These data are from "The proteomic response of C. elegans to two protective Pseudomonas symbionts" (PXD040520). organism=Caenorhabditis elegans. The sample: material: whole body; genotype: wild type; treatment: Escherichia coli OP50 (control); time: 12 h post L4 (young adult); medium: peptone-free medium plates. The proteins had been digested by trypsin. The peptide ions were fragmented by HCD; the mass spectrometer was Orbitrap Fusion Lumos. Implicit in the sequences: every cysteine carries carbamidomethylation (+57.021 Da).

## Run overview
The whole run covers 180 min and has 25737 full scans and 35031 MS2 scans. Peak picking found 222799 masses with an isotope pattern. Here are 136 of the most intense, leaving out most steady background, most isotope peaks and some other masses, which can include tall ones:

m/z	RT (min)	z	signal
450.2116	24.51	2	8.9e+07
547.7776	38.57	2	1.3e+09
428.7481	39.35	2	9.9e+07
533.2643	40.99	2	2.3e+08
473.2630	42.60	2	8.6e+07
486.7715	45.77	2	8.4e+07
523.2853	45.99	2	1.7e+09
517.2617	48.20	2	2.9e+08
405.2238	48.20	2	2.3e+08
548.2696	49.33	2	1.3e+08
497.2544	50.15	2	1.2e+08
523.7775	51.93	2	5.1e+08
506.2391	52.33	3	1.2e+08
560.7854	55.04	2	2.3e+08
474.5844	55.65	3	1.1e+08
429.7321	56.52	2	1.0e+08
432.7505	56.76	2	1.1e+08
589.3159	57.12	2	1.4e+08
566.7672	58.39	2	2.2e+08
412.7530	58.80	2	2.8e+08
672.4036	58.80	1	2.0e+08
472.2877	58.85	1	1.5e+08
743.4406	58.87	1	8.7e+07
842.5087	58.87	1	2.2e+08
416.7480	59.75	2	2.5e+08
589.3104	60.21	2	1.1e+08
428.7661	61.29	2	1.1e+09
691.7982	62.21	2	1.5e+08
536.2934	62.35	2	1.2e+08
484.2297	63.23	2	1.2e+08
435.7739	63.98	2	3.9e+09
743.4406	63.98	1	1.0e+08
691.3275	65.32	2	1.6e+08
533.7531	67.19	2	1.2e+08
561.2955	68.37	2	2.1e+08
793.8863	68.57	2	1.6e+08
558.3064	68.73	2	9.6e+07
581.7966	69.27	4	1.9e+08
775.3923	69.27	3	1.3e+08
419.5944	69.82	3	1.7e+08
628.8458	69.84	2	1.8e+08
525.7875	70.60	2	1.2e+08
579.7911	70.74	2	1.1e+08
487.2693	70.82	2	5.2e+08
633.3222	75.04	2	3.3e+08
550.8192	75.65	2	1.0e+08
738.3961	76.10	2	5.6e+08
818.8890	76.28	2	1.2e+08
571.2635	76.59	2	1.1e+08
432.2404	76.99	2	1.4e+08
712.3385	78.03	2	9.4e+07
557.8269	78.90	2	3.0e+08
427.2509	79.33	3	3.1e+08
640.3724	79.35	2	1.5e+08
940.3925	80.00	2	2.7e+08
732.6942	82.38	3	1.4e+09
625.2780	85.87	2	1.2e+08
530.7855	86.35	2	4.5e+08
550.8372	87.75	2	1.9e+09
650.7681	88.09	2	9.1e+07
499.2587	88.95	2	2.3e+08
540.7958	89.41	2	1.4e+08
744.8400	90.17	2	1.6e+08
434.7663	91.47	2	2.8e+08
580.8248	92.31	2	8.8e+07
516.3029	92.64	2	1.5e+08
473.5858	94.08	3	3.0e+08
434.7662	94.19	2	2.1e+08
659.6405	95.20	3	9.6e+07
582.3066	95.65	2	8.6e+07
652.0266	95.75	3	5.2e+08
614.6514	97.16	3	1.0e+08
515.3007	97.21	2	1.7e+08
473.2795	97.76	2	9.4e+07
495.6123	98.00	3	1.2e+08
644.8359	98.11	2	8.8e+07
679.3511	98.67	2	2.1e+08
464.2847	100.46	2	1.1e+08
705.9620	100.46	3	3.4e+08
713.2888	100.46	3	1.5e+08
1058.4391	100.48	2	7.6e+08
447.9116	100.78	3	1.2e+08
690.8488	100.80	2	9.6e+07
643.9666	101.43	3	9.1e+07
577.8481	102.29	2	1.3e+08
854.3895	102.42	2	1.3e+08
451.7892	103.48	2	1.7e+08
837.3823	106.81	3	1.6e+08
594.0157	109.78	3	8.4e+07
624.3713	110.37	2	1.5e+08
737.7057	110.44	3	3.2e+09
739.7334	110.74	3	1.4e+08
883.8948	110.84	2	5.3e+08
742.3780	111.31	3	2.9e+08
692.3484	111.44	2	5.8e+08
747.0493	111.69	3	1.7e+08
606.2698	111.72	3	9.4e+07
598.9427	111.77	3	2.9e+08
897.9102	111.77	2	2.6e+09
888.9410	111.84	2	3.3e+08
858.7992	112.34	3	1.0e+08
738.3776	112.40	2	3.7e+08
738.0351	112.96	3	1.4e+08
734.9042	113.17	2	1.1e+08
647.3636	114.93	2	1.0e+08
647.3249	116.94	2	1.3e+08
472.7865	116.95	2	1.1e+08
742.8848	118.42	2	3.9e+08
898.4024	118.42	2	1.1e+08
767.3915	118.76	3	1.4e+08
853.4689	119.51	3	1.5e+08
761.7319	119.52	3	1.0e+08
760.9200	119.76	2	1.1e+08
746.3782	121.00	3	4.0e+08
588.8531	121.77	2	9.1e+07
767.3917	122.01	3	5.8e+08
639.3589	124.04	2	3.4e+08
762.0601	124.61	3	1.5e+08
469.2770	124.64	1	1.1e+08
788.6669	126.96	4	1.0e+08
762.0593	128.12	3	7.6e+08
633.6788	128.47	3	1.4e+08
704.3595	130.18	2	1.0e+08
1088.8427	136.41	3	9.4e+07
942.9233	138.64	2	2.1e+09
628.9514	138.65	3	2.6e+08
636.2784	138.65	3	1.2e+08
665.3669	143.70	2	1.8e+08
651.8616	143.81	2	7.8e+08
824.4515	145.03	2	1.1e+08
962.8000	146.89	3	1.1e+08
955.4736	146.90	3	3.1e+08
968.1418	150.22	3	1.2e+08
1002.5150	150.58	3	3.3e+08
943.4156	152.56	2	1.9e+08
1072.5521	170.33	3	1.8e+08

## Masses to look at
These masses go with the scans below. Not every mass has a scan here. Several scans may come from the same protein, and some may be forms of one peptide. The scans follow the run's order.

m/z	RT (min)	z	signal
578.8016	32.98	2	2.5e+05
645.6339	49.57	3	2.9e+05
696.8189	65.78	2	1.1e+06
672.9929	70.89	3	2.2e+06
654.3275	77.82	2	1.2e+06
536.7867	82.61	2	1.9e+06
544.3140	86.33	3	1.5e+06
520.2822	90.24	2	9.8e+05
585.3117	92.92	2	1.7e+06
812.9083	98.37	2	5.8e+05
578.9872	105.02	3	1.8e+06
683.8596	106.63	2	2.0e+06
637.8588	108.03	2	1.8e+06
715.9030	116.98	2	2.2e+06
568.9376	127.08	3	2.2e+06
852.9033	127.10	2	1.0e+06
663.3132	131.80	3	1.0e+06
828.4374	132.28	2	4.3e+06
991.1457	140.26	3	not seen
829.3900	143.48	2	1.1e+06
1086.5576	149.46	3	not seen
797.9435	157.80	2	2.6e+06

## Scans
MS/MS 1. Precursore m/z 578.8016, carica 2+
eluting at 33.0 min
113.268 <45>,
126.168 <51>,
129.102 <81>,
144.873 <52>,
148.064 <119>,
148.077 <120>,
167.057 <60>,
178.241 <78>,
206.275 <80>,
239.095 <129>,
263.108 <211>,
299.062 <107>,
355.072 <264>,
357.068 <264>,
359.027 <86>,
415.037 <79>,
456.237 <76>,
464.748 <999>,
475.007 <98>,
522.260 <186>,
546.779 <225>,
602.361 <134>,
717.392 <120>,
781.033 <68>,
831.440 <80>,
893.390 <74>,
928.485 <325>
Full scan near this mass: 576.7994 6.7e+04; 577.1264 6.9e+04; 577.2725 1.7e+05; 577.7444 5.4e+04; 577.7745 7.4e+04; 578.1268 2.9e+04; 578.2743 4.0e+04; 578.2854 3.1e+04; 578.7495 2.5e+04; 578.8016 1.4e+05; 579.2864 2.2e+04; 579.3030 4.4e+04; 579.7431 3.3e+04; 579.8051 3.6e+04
Candidate peptides:
#1 IDPNDGELRK	0.99
Ions assigned:
- y1-H2O, 129.102
- y8-NH3++, 456.237
- y8++, 464.748
- y9++, 522.260
- y5, 602.361
- y6, 717.392
- y7, 831.440
- y8, 928.485

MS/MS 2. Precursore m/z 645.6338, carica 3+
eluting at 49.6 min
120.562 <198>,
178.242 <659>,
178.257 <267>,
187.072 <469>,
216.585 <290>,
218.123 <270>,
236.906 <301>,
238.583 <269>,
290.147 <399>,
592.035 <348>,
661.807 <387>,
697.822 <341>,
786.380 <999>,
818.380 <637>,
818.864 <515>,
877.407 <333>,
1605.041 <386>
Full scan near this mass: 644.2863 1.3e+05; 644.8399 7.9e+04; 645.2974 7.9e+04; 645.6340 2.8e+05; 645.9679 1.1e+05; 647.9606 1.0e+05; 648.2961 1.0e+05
Candidate peptides:
#1 DALNQAM[Oxidation]DEEIKRDDR	0.90
Ions assigned:
- b2, 187.072
- y2, 290.147
- y10++, 661.807
- y13++, 818.380

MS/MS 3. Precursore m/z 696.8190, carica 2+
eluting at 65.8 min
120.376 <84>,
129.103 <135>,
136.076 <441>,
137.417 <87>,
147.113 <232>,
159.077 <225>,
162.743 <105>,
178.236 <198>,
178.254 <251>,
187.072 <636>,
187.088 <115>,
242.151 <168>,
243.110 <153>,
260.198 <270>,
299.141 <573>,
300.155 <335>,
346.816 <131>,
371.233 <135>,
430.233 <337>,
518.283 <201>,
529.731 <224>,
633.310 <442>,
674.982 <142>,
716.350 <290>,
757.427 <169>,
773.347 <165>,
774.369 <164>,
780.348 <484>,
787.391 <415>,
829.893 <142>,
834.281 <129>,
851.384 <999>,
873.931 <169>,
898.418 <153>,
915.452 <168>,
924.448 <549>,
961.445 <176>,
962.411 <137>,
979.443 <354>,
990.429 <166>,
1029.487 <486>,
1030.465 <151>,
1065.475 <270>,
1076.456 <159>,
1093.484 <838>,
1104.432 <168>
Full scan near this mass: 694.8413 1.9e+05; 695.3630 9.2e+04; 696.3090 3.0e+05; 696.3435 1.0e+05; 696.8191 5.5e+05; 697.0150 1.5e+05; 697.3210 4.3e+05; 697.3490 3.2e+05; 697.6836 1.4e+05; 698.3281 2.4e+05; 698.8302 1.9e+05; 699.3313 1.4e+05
Candidate peptides:
#1 DALNQAM[Oxidation]DEEIK	0.99
Ions assigned:
- y1-H2O, 129.103
- y1, 147.113
- a2, 159.077
- b2, 187.072
- int. NQ, 243.110
- y2, 260.198
- b3, 300.155
- y3-H2O, 371.233
- y4, 518.283
- y5, 633.310
- y6-CH4SO, 716.350
- y6, 780.348
- y7, 851.384
- y8-NH3, 962.411
- y8, 979.443
- y9-CH4SO, 1029.487
- y9-NH3, 1076.456
- y9, 1093.484

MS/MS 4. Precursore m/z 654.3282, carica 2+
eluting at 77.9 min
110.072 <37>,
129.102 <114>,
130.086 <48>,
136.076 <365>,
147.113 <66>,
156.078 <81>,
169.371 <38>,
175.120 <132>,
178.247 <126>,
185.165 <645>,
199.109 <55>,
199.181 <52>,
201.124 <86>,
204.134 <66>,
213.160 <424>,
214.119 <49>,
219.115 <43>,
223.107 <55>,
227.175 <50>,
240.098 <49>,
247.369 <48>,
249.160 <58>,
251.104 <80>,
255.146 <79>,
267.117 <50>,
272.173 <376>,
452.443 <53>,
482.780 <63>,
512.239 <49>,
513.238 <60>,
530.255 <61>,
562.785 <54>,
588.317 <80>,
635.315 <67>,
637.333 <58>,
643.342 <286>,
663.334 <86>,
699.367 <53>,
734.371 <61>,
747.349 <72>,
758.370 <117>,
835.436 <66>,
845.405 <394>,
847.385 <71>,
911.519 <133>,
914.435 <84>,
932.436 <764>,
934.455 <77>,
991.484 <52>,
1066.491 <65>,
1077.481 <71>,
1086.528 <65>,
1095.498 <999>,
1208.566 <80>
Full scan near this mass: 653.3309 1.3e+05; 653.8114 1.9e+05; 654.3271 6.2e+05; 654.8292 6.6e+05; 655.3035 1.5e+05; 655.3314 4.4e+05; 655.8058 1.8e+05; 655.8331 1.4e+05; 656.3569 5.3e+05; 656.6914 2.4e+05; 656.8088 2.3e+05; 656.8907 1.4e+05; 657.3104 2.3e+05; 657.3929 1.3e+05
Candidate peptides:
#1 VLYSSDLEEPR	0.99
Ions assigned:
- imm. Y, 136.076
- y1, 175.120
- a2, 185.165
- b2, 213.160
- int. YS-CO, 223.107
- int. YS, 251.104
- y2-NH3, 255.146
- y2, 272.173
- y4, 530.255
- y5, 643.342
- y6, 758.370
- y7, 845.405
- y8, 932.436
- y9-H2O, 1077.481
- y9, 1095.498

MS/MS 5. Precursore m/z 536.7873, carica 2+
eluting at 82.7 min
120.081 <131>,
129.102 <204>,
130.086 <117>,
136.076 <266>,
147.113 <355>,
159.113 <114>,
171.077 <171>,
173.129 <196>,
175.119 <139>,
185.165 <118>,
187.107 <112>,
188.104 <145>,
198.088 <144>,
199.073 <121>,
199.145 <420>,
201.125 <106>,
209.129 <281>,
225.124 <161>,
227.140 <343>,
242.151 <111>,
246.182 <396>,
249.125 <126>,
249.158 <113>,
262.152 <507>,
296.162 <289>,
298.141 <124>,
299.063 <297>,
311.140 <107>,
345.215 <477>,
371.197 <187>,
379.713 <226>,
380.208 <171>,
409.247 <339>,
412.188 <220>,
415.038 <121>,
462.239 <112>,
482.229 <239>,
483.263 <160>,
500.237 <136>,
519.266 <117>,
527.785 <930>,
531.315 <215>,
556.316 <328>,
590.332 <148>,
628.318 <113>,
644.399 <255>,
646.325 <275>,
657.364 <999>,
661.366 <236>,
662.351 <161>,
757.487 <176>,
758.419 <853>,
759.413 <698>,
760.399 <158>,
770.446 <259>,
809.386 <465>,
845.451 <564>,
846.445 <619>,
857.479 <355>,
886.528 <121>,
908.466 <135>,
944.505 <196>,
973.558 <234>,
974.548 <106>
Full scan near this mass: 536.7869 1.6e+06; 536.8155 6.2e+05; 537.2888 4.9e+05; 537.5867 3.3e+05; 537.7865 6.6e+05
Candidate peptides:
#1 QSSLTFYVK	0.99
Ions assigned:
- imm. F, 120.081
- y1-H2O, 129.102
- y1-NH3, 130.086
- imm. Y, 136.076
- y1, 147.113
- a2, 188.104
- b2-H2O, 198.088
- b2-NH3, 199.073
- y2, 246.182
- y3, 409.247
- int. TFY, 412.188
- b5-NH3, 500.237
- prec-H2O++, 527.785
- y4, 556.316
- b6-H2O, 646.325
- y5, 657.364
- y6, 770.446
- b7-H2O, 809.386
- y7, 857.479
- y8, 944.505

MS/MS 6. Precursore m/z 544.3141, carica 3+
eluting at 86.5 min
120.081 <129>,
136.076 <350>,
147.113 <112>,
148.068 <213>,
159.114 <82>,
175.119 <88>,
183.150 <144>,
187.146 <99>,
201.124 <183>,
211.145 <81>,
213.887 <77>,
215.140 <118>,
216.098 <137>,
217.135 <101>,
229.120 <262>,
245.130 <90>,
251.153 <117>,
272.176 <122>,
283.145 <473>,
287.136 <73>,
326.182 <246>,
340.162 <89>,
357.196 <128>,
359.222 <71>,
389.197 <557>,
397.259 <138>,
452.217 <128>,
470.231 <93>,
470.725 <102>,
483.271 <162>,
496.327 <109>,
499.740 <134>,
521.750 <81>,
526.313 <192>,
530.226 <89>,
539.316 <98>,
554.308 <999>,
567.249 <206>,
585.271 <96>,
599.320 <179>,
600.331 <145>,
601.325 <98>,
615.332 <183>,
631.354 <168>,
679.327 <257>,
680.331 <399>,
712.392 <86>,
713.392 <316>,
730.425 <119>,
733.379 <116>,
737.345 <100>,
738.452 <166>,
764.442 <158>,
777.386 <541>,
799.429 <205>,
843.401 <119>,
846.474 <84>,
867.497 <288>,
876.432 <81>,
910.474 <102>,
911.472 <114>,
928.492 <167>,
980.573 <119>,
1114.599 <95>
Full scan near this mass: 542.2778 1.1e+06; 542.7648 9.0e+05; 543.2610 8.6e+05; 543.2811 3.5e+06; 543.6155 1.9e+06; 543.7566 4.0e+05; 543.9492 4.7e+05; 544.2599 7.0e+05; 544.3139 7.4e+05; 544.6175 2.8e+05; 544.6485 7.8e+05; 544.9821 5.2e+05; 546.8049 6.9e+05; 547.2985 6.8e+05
Candidate peptides:
#1 ARPSAAPLEEIVHIK	0.99
Ions assigned:
- y1, 147.113
- b7++, 326.182
- y3, 397.259
- b5, 483.271
- y4, 496.327
- a6, 526.313
- y9++, 539.316
- b6, 554.308
- y6, 738.452
- b8, 764.442
- y7, 867.497
- y8, 980.573

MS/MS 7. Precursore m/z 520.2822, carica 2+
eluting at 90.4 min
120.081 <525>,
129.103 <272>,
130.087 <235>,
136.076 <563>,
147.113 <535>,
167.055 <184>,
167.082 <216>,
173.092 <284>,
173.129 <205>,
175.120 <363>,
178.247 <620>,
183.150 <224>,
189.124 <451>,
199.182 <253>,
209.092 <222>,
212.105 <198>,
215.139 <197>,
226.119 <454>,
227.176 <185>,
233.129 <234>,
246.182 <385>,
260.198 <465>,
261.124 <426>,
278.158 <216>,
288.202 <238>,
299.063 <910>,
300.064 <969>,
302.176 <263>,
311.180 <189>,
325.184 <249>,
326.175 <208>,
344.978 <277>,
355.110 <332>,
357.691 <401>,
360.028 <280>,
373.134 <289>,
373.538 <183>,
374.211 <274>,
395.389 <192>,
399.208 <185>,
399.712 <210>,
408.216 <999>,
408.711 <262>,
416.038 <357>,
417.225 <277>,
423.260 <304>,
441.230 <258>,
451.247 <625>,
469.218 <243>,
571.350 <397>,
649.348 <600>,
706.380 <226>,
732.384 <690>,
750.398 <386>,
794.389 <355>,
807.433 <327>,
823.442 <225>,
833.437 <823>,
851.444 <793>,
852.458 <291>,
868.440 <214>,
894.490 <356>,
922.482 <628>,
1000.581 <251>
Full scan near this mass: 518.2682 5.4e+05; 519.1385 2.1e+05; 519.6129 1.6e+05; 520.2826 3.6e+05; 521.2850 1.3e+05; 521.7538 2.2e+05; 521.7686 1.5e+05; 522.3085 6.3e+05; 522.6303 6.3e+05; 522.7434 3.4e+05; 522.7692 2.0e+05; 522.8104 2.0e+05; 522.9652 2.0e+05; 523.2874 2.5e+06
Candidate peptides:
#1 RFFPTTTAV	0.98
Ions assigned:
- imm. F, 120.081
- y2, 189.124
- b3, 451.247
- b5, 649.348
- b6-H2O, 732.384
- b6, 750.398
- b7-H2O, 833.437
- b7, 851.444
- a8, 894.490
- b8, 922.482

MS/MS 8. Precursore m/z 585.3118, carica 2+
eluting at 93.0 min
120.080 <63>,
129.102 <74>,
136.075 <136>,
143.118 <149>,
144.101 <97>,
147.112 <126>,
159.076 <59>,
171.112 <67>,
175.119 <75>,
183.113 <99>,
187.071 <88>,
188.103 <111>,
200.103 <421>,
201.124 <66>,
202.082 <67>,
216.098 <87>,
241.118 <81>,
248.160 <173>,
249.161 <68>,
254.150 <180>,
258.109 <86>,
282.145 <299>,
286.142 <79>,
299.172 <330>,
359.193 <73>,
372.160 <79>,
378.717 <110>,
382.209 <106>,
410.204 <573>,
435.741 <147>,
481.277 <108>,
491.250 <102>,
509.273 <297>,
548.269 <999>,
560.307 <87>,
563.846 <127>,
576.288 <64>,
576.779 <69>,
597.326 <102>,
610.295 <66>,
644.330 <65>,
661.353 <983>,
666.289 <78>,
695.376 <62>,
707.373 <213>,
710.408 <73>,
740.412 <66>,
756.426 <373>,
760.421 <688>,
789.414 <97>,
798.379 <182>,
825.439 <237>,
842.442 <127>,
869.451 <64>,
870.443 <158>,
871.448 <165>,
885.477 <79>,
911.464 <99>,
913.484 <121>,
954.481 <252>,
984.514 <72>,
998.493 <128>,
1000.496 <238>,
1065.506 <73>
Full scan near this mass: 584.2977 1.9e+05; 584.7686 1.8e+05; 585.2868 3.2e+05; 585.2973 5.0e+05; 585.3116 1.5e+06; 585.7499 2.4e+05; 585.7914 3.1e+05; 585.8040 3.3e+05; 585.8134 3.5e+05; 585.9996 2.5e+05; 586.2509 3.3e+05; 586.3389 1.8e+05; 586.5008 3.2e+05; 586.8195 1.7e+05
Candidate peptides:
#1 [Gln->pyro-Glu]-QVAQVIGNETK	0.99
Ions assigned:
- y1-H2O, 129.102
- int. VA-CO, 143.118
- y1, 147.112
- int. VA, 171.112
- a2, 183.113
- int. AQ, 200.103
- y2, 248.160
- a3, 254.150
- b3, 282.145
- int. VAQ, 299.172
- y3-H2O, 359.193
- a4, 382.209
- b4, 410.204
- y8-H2O++, 435.741
- a5, 481.277
- y4, 491.250
- b5, 509.273
- y5, 548.269
- y6-NH3, 644.330
- y6, 661.353
- y7, 760.421
- y8-NH3, 871.448

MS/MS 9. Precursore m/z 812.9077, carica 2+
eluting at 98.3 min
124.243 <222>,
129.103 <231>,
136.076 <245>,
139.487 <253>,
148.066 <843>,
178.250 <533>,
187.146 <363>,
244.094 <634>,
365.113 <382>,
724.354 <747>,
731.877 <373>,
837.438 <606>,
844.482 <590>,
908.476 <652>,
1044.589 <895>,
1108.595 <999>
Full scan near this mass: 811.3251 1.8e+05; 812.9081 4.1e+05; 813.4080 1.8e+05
Candidate peptides:
#1 QDSSVSLALSM[Oxidation]ETIK	0.90
Ions assigned:
- y1-H2O, 129.103
- b2, 244.094
- y6, 724.354
- y7, 837.438
- y8-CH4SO, 844.482
- y8, 908.476
- y10-CH4SO, 1044.589
- y10, 1108.595

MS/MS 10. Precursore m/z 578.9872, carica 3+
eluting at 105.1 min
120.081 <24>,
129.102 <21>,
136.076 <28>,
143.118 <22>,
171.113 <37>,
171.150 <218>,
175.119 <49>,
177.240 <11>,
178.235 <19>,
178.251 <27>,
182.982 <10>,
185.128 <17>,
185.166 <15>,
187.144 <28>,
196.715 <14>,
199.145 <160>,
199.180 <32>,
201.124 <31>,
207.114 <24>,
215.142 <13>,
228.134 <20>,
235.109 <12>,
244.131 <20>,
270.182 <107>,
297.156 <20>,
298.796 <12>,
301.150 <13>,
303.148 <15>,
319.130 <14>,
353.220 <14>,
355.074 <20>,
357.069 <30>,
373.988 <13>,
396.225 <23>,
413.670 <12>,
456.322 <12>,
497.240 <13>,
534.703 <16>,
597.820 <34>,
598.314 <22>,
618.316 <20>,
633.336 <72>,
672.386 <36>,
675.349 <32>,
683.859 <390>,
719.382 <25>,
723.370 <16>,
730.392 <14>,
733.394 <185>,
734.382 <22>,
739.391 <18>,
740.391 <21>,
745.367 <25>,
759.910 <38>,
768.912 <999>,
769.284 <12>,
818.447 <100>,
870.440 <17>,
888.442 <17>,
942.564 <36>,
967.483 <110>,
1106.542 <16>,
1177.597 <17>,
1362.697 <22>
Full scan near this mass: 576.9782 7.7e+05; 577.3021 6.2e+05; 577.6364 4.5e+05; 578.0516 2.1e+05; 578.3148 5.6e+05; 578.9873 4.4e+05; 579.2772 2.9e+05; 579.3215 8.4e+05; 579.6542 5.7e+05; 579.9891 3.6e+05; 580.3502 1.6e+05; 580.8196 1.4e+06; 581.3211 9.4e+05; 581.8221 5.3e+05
Candidate peptides:
#1 VVAVTAARPFAVCFAR	0.99
Ions assigned:
- imm. F, 120.081
- int. VA-CO, 143.118
- int. VA, 171.113
- a2, 171.150
- y1, 175.119
- b2, 199.145
- int. VT, 201.124
- int. TAA, 244.131
- b3, 270.182
- y10++, 597.820
- y11++, 633.336
- y12-NH3++, 675.349
- y12++, 683.859
- y6, 723.370
- y13++, 733.394
- y14-H2O++, 759.910
- y14++, 768.912
- y15++, 818.447
- y7, 870.440
- y8, 967.483
- y10-NH3, 1177.597

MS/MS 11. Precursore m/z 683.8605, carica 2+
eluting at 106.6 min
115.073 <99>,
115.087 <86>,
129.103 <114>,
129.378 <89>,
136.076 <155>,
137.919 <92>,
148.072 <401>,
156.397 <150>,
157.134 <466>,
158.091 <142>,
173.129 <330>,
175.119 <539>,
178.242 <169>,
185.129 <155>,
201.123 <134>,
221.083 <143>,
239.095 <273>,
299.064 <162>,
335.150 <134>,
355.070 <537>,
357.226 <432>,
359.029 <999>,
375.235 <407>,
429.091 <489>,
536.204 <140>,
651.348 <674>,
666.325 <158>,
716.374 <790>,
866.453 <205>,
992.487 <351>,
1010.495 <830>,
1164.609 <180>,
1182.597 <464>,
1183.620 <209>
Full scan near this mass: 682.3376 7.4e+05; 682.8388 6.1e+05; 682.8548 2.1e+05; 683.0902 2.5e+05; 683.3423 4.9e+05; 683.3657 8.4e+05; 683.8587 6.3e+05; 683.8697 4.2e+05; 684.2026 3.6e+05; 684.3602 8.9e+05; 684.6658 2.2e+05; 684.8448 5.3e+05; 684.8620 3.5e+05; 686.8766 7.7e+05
Candidate peptides:
#1 SLRPFDFESIR	0.99
Ions assigned:
- y1-NH3, 158.091
- a2, 173.129
- y1, 175.119
- b2, 201.123
- b3, 357.226
- y3, 375.235
- y5, 651.348
- b6, 716.374
- b8, 992.487
- y8, 1010.495

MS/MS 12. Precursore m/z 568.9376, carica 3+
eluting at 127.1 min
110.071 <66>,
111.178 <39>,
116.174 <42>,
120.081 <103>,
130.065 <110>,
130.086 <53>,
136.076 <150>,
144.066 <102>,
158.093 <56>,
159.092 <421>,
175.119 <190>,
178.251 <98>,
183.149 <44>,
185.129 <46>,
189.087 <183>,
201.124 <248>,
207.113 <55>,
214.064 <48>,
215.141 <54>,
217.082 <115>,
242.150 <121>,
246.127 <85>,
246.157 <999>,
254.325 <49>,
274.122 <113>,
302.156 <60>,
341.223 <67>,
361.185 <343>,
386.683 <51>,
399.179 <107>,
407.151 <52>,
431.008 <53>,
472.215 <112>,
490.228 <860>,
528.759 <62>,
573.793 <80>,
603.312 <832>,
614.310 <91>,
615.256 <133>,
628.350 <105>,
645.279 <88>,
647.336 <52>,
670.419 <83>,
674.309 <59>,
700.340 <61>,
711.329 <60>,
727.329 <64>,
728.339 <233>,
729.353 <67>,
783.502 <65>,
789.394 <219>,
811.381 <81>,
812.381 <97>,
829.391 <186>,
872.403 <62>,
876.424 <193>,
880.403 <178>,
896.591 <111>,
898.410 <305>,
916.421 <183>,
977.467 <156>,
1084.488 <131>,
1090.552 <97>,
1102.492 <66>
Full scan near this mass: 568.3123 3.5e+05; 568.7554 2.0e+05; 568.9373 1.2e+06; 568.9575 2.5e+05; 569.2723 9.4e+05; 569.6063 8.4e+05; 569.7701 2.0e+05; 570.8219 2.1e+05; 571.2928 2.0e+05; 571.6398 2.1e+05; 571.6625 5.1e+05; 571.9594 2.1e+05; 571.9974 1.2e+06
Candidate peptides:
#1 DTFNHLTSWLEDAR	0.99
Ions assigned:
- imm. H, 110.071
- imm. F, 120.081
- y1-NH3, 158.093
- imm. W, 159.092
- y1, 175.119
- a2, 189.087
- int. LT, 215.141
- b2, 217.082
- int. SW-CO, 246.127
- y2, 246.157
- int. SW, 274.122
- y5++, 302.156
- y3, 361.185
- y6-NH3++, 386.683
- int. FNH, 399.179
- y4-H2O, 472.215
- y4, 490.228
- y5, 603.312
- y10++, 614.310
- b5, 615.256
- a6, 700.340
- b6, 728.339
- y6, 789.394
- b7-H2O, 811.381
- b7, 829.391
- y7, 876.424
- b8-H2O, 898.410
- b8, 916.421
- y8, 977.467
- b9-H2O, 1084.488
- y9, 1090.552
- b9, 1102.492

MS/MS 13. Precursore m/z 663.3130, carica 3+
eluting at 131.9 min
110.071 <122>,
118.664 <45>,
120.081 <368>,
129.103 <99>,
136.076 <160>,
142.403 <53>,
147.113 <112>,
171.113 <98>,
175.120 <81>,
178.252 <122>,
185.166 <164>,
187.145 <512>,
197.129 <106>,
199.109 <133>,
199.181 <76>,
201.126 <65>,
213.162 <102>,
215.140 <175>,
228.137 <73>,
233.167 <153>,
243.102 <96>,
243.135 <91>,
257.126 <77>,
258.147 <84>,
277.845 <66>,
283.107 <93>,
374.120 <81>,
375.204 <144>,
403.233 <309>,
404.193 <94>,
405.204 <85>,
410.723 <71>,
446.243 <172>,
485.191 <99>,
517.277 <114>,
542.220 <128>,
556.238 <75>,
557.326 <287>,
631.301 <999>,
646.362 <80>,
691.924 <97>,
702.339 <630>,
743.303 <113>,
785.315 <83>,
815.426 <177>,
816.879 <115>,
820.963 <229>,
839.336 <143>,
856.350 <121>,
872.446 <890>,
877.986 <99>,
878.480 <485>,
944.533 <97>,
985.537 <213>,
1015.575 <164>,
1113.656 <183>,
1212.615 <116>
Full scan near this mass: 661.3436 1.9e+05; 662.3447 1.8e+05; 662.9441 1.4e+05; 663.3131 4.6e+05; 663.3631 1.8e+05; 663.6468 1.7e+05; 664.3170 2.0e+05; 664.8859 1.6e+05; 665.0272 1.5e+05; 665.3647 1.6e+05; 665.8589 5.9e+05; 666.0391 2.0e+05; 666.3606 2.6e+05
Candidate peptides:
#1 [Acetyl]-AEGNQQDAFLGLAPEEEK	0.99
Ions assigned:
- imm. F, 120.081
- y1-H2O, 129.103
- y1, 147.113
- b2, 243.102
- y2-H2O, 258.147
- y3, 405.204
- int. PEEE, 485.191
- b5, 542.220
- y5, 631.301
- y6, 702.339
- b7, 785.315
- y7, 815.426
- b8-NH3, 839.336
- b8, 856.350
- y8, 872.446
- y9, 985.537

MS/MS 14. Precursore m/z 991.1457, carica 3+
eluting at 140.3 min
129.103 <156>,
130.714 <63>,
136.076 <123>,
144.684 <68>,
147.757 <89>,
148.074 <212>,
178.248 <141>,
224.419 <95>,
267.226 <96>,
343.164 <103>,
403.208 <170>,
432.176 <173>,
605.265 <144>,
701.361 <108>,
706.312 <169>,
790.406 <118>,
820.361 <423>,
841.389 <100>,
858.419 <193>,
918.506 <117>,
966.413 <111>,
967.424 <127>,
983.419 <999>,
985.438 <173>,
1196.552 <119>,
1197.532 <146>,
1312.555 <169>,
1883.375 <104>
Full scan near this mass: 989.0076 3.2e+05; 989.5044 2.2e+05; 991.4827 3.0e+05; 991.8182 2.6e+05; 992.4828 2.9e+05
Candidate peptides:
#1 STNEVDLVKPLTSYIDNVYNTSDNNR	0.90
Ions assigned:
- imm. Y, 136.076
- int. NEV, 343.164
- y3, 403.208
- b4, 432.176
- y5, 605.265
- y6, 706.312
- y7, 820.361
- b8-NH3, 841.389
- b8, 858.419
- y8, 983.419
- y10, 1196.552

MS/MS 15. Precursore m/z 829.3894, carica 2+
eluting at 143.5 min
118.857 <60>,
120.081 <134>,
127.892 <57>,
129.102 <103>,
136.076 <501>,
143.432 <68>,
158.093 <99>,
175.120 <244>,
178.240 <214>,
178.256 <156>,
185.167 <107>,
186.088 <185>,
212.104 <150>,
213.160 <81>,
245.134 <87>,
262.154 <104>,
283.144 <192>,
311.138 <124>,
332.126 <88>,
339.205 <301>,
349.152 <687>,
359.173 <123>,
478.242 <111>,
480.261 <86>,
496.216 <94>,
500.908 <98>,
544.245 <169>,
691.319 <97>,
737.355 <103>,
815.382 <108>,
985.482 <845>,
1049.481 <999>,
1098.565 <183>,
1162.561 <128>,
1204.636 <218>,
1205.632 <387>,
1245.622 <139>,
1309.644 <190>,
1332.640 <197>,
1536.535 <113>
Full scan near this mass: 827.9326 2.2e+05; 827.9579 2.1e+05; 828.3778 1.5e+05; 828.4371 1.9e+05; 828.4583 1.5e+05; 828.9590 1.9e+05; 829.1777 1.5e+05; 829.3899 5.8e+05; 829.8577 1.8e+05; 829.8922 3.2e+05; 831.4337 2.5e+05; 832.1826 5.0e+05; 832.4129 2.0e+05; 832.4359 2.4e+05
Candidate peptides:
#1 NAYFLPNFFSYM[Oxidation]K	0.99
Ions assigned:
- imm. F, 120.081
- y1-H2O, 129.102
- imm. Y, 136.076
- a2, 158.093
- b2, 186.088
- int. PN, 212.104
- int. YF-CO, 283.144
- int. YF, 311.138
- b3-NH3, 332.126
- b3, 349.152
- int. PNF, 359.173
- b4, 496.216
- y4, 544.245
- y5, 691.319
- y8-CH4SO, 985.482
- y8, 1049.481
- y9-CH4SO, 1098.565
- y9, 1162.561
- y10, 1309.644

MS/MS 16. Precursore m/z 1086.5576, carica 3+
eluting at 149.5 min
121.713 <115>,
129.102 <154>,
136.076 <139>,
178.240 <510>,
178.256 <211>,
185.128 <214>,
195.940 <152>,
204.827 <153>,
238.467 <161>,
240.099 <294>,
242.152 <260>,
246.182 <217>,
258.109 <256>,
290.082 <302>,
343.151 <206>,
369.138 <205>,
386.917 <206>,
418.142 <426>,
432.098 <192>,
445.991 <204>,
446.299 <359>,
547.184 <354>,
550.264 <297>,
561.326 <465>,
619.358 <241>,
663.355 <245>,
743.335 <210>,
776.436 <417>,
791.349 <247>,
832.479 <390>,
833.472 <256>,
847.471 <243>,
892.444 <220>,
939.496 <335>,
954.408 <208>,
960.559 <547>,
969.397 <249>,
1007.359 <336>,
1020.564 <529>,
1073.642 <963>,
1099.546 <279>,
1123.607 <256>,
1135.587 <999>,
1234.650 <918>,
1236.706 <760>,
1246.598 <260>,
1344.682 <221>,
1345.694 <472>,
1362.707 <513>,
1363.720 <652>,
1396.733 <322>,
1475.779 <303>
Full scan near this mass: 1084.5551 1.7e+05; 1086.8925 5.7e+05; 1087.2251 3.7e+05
Candidate peptides:
#1 LAIPSHIDLLYCEQEIQVDSTSAIDTVVK	0.99
Ions assigned:
- y1-H2O, 129.102
- imm. Y, 136.076
- b2, 185.128
- int. EQ-H2O, 240.099
- int. IQ, 242.152
- y2, 246.182
- int. EQ, 258.109
- int. CE, 290.082
- int. CEQ, 418.142
- y4, 446.299
- int. CEQE, 547.184
- int. PSHID, 550.264
- y5, 561.326
- b6, 619.358
- y8, 832.479
- b8, 847.471
- b9, 960.559
- y10, 1020.564
- b10, 1073.642
- y11, 1135.587
- y12, 1234.650
- b11, 1236.706
- y13-NH3, 1345.694
- y13, 1362.707
- y13 isotope, 1363.720
- b12, 1396.733
- y14, 1475.779

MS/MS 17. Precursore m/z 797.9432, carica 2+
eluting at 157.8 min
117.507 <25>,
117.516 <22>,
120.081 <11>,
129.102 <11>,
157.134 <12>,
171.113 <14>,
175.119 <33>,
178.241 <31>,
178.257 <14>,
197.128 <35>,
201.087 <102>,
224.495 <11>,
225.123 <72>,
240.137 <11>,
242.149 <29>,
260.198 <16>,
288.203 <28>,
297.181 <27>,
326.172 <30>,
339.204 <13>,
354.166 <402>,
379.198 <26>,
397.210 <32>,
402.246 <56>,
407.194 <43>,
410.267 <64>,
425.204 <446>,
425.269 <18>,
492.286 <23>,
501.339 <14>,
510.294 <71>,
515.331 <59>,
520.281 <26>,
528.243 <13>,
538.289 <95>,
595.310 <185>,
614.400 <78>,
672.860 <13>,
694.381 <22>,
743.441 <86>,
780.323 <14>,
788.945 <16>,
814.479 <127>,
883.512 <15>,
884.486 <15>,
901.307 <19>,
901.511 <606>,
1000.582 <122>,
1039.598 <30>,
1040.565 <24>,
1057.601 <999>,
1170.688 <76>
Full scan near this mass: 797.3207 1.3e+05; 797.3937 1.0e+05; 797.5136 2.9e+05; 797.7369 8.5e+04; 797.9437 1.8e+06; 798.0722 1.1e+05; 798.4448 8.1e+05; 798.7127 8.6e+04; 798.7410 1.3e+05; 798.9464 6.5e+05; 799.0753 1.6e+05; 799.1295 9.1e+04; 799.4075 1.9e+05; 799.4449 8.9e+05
Candidate peptides:
#1 [Gln->pyro-Glu]-QLEAIGVSAEVINLR	0.99
Ions assigned:
- int. IG, 171.113
- y1, 175.119
- a2, 197.128
- int. EA, 201.087
- b2, 225.123
- int. AIG, 242.149
- y2, 288.203
- a3, 326.172
- b3, 354.166
- a4, 397.210
- y3, 402.246
- b4-H2O, 407.194
- b4, 425.204
- a5, 510.294
- y4, 515.331
- b5-H2O, 520.281
- b5, 538.289
- b6, 595.310
- y5, 614.400
- b7, 694.381
- y6, 743.441
- prec-H2O++, 788.945
- y7, 814.479
- y8-NH3, 884.486
- y8, 901.511
- y9, 1000.582
- y10-H2O, 1039.598
- y10, 1057.601
- y11, 1170.688

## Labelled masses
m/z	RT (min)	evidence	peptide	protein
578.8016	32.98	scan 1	IDPNDGELRK	abcf-1
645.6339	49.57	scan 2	DALNQAM[Oxidation]DEEIKRDDR	pdhb-1
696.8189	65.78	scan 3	DALNQAM[Oxidation]DEEIK	pdhb-1
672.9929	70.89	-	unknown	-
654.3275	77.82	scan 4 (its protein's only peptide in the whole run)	VLYSSDLEEPR	gldi-2 (rests on one peptide)
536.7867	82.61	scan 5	QSSLTFYVK	rbm-34
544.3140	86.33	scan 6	ARPSAAPLEEIVHIK	cnp-2
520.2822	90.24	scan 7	RFFPTTTAV	cnp-2
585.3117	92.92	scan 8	[Gln->pyro-Glu]-QVAQVIGNETK	mtch-1
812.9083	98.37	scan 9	QDSSVSLALSM[Oxidation]ETIK	rbm-34
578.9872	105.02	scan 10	VVAVTAARPFAVCFAR	mtch-1
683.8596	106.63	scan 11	SLRPFDFESIR	pdhb-1
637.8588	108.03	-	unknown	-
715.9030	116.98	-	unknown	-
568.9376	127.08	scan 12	DTFNHLTSWLEDAR	unc-108
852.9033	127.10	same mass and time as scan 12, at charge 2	DTFNHLTSWLEDAR	unc-108
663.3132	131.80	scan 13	[Acetyl]-AEGNQQDAFLGLAPEEEK	mtch-1
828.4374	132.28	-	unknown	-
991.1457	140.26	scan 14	STNEVDLVKPLTSYIDNVYNTSDNNR	alx-1
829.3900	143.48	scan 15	NAYFLPNFFSYM[Oxidation]K	mtch-1
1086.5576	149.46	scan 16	LAIPSHIDLLYCEQEIQVDSTSAIDTVVK	abcf-1
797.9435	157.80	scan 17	[Gln->pyro-Glu]-QLEAIGVSAEVINLR	pdhb-1

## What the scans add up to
- Scans 1 and 16: 2 peptides of ABC transporter domain-containing protein (abcf-1, Q19554). These scans cover residues 130-158 and 454-463 of its 622 residues.
- Scans 2, 3, 11 and 17: 4 peptides of Pyruvate dehydrogenase E1 component subunit beta, mitochondrial (pdhb-1, O44451). These scans cover residues 29-44 and 247-272 of its 352 residues.
- Scans 5 and 9: 2 peptides of RRM domain-containing protein (rbm-34, Q95QL3). These scans cover residues 199-207 and 297-311 of its 394 residues.
- Scans 6 and 7: 2 peptides of Calcineurin-interacting protein 2 (cnp-2, Q9U2D6). These scans cover residues 699-713 and 724-732 of its 732 residues.
- Scans 8, 10, 13 and 15: 4 peptides of Mitochondrial carrier (mtch-1, H2KYJ5). These scans cover residues 2-19, 65-77 and 155-181 of its 342 residues.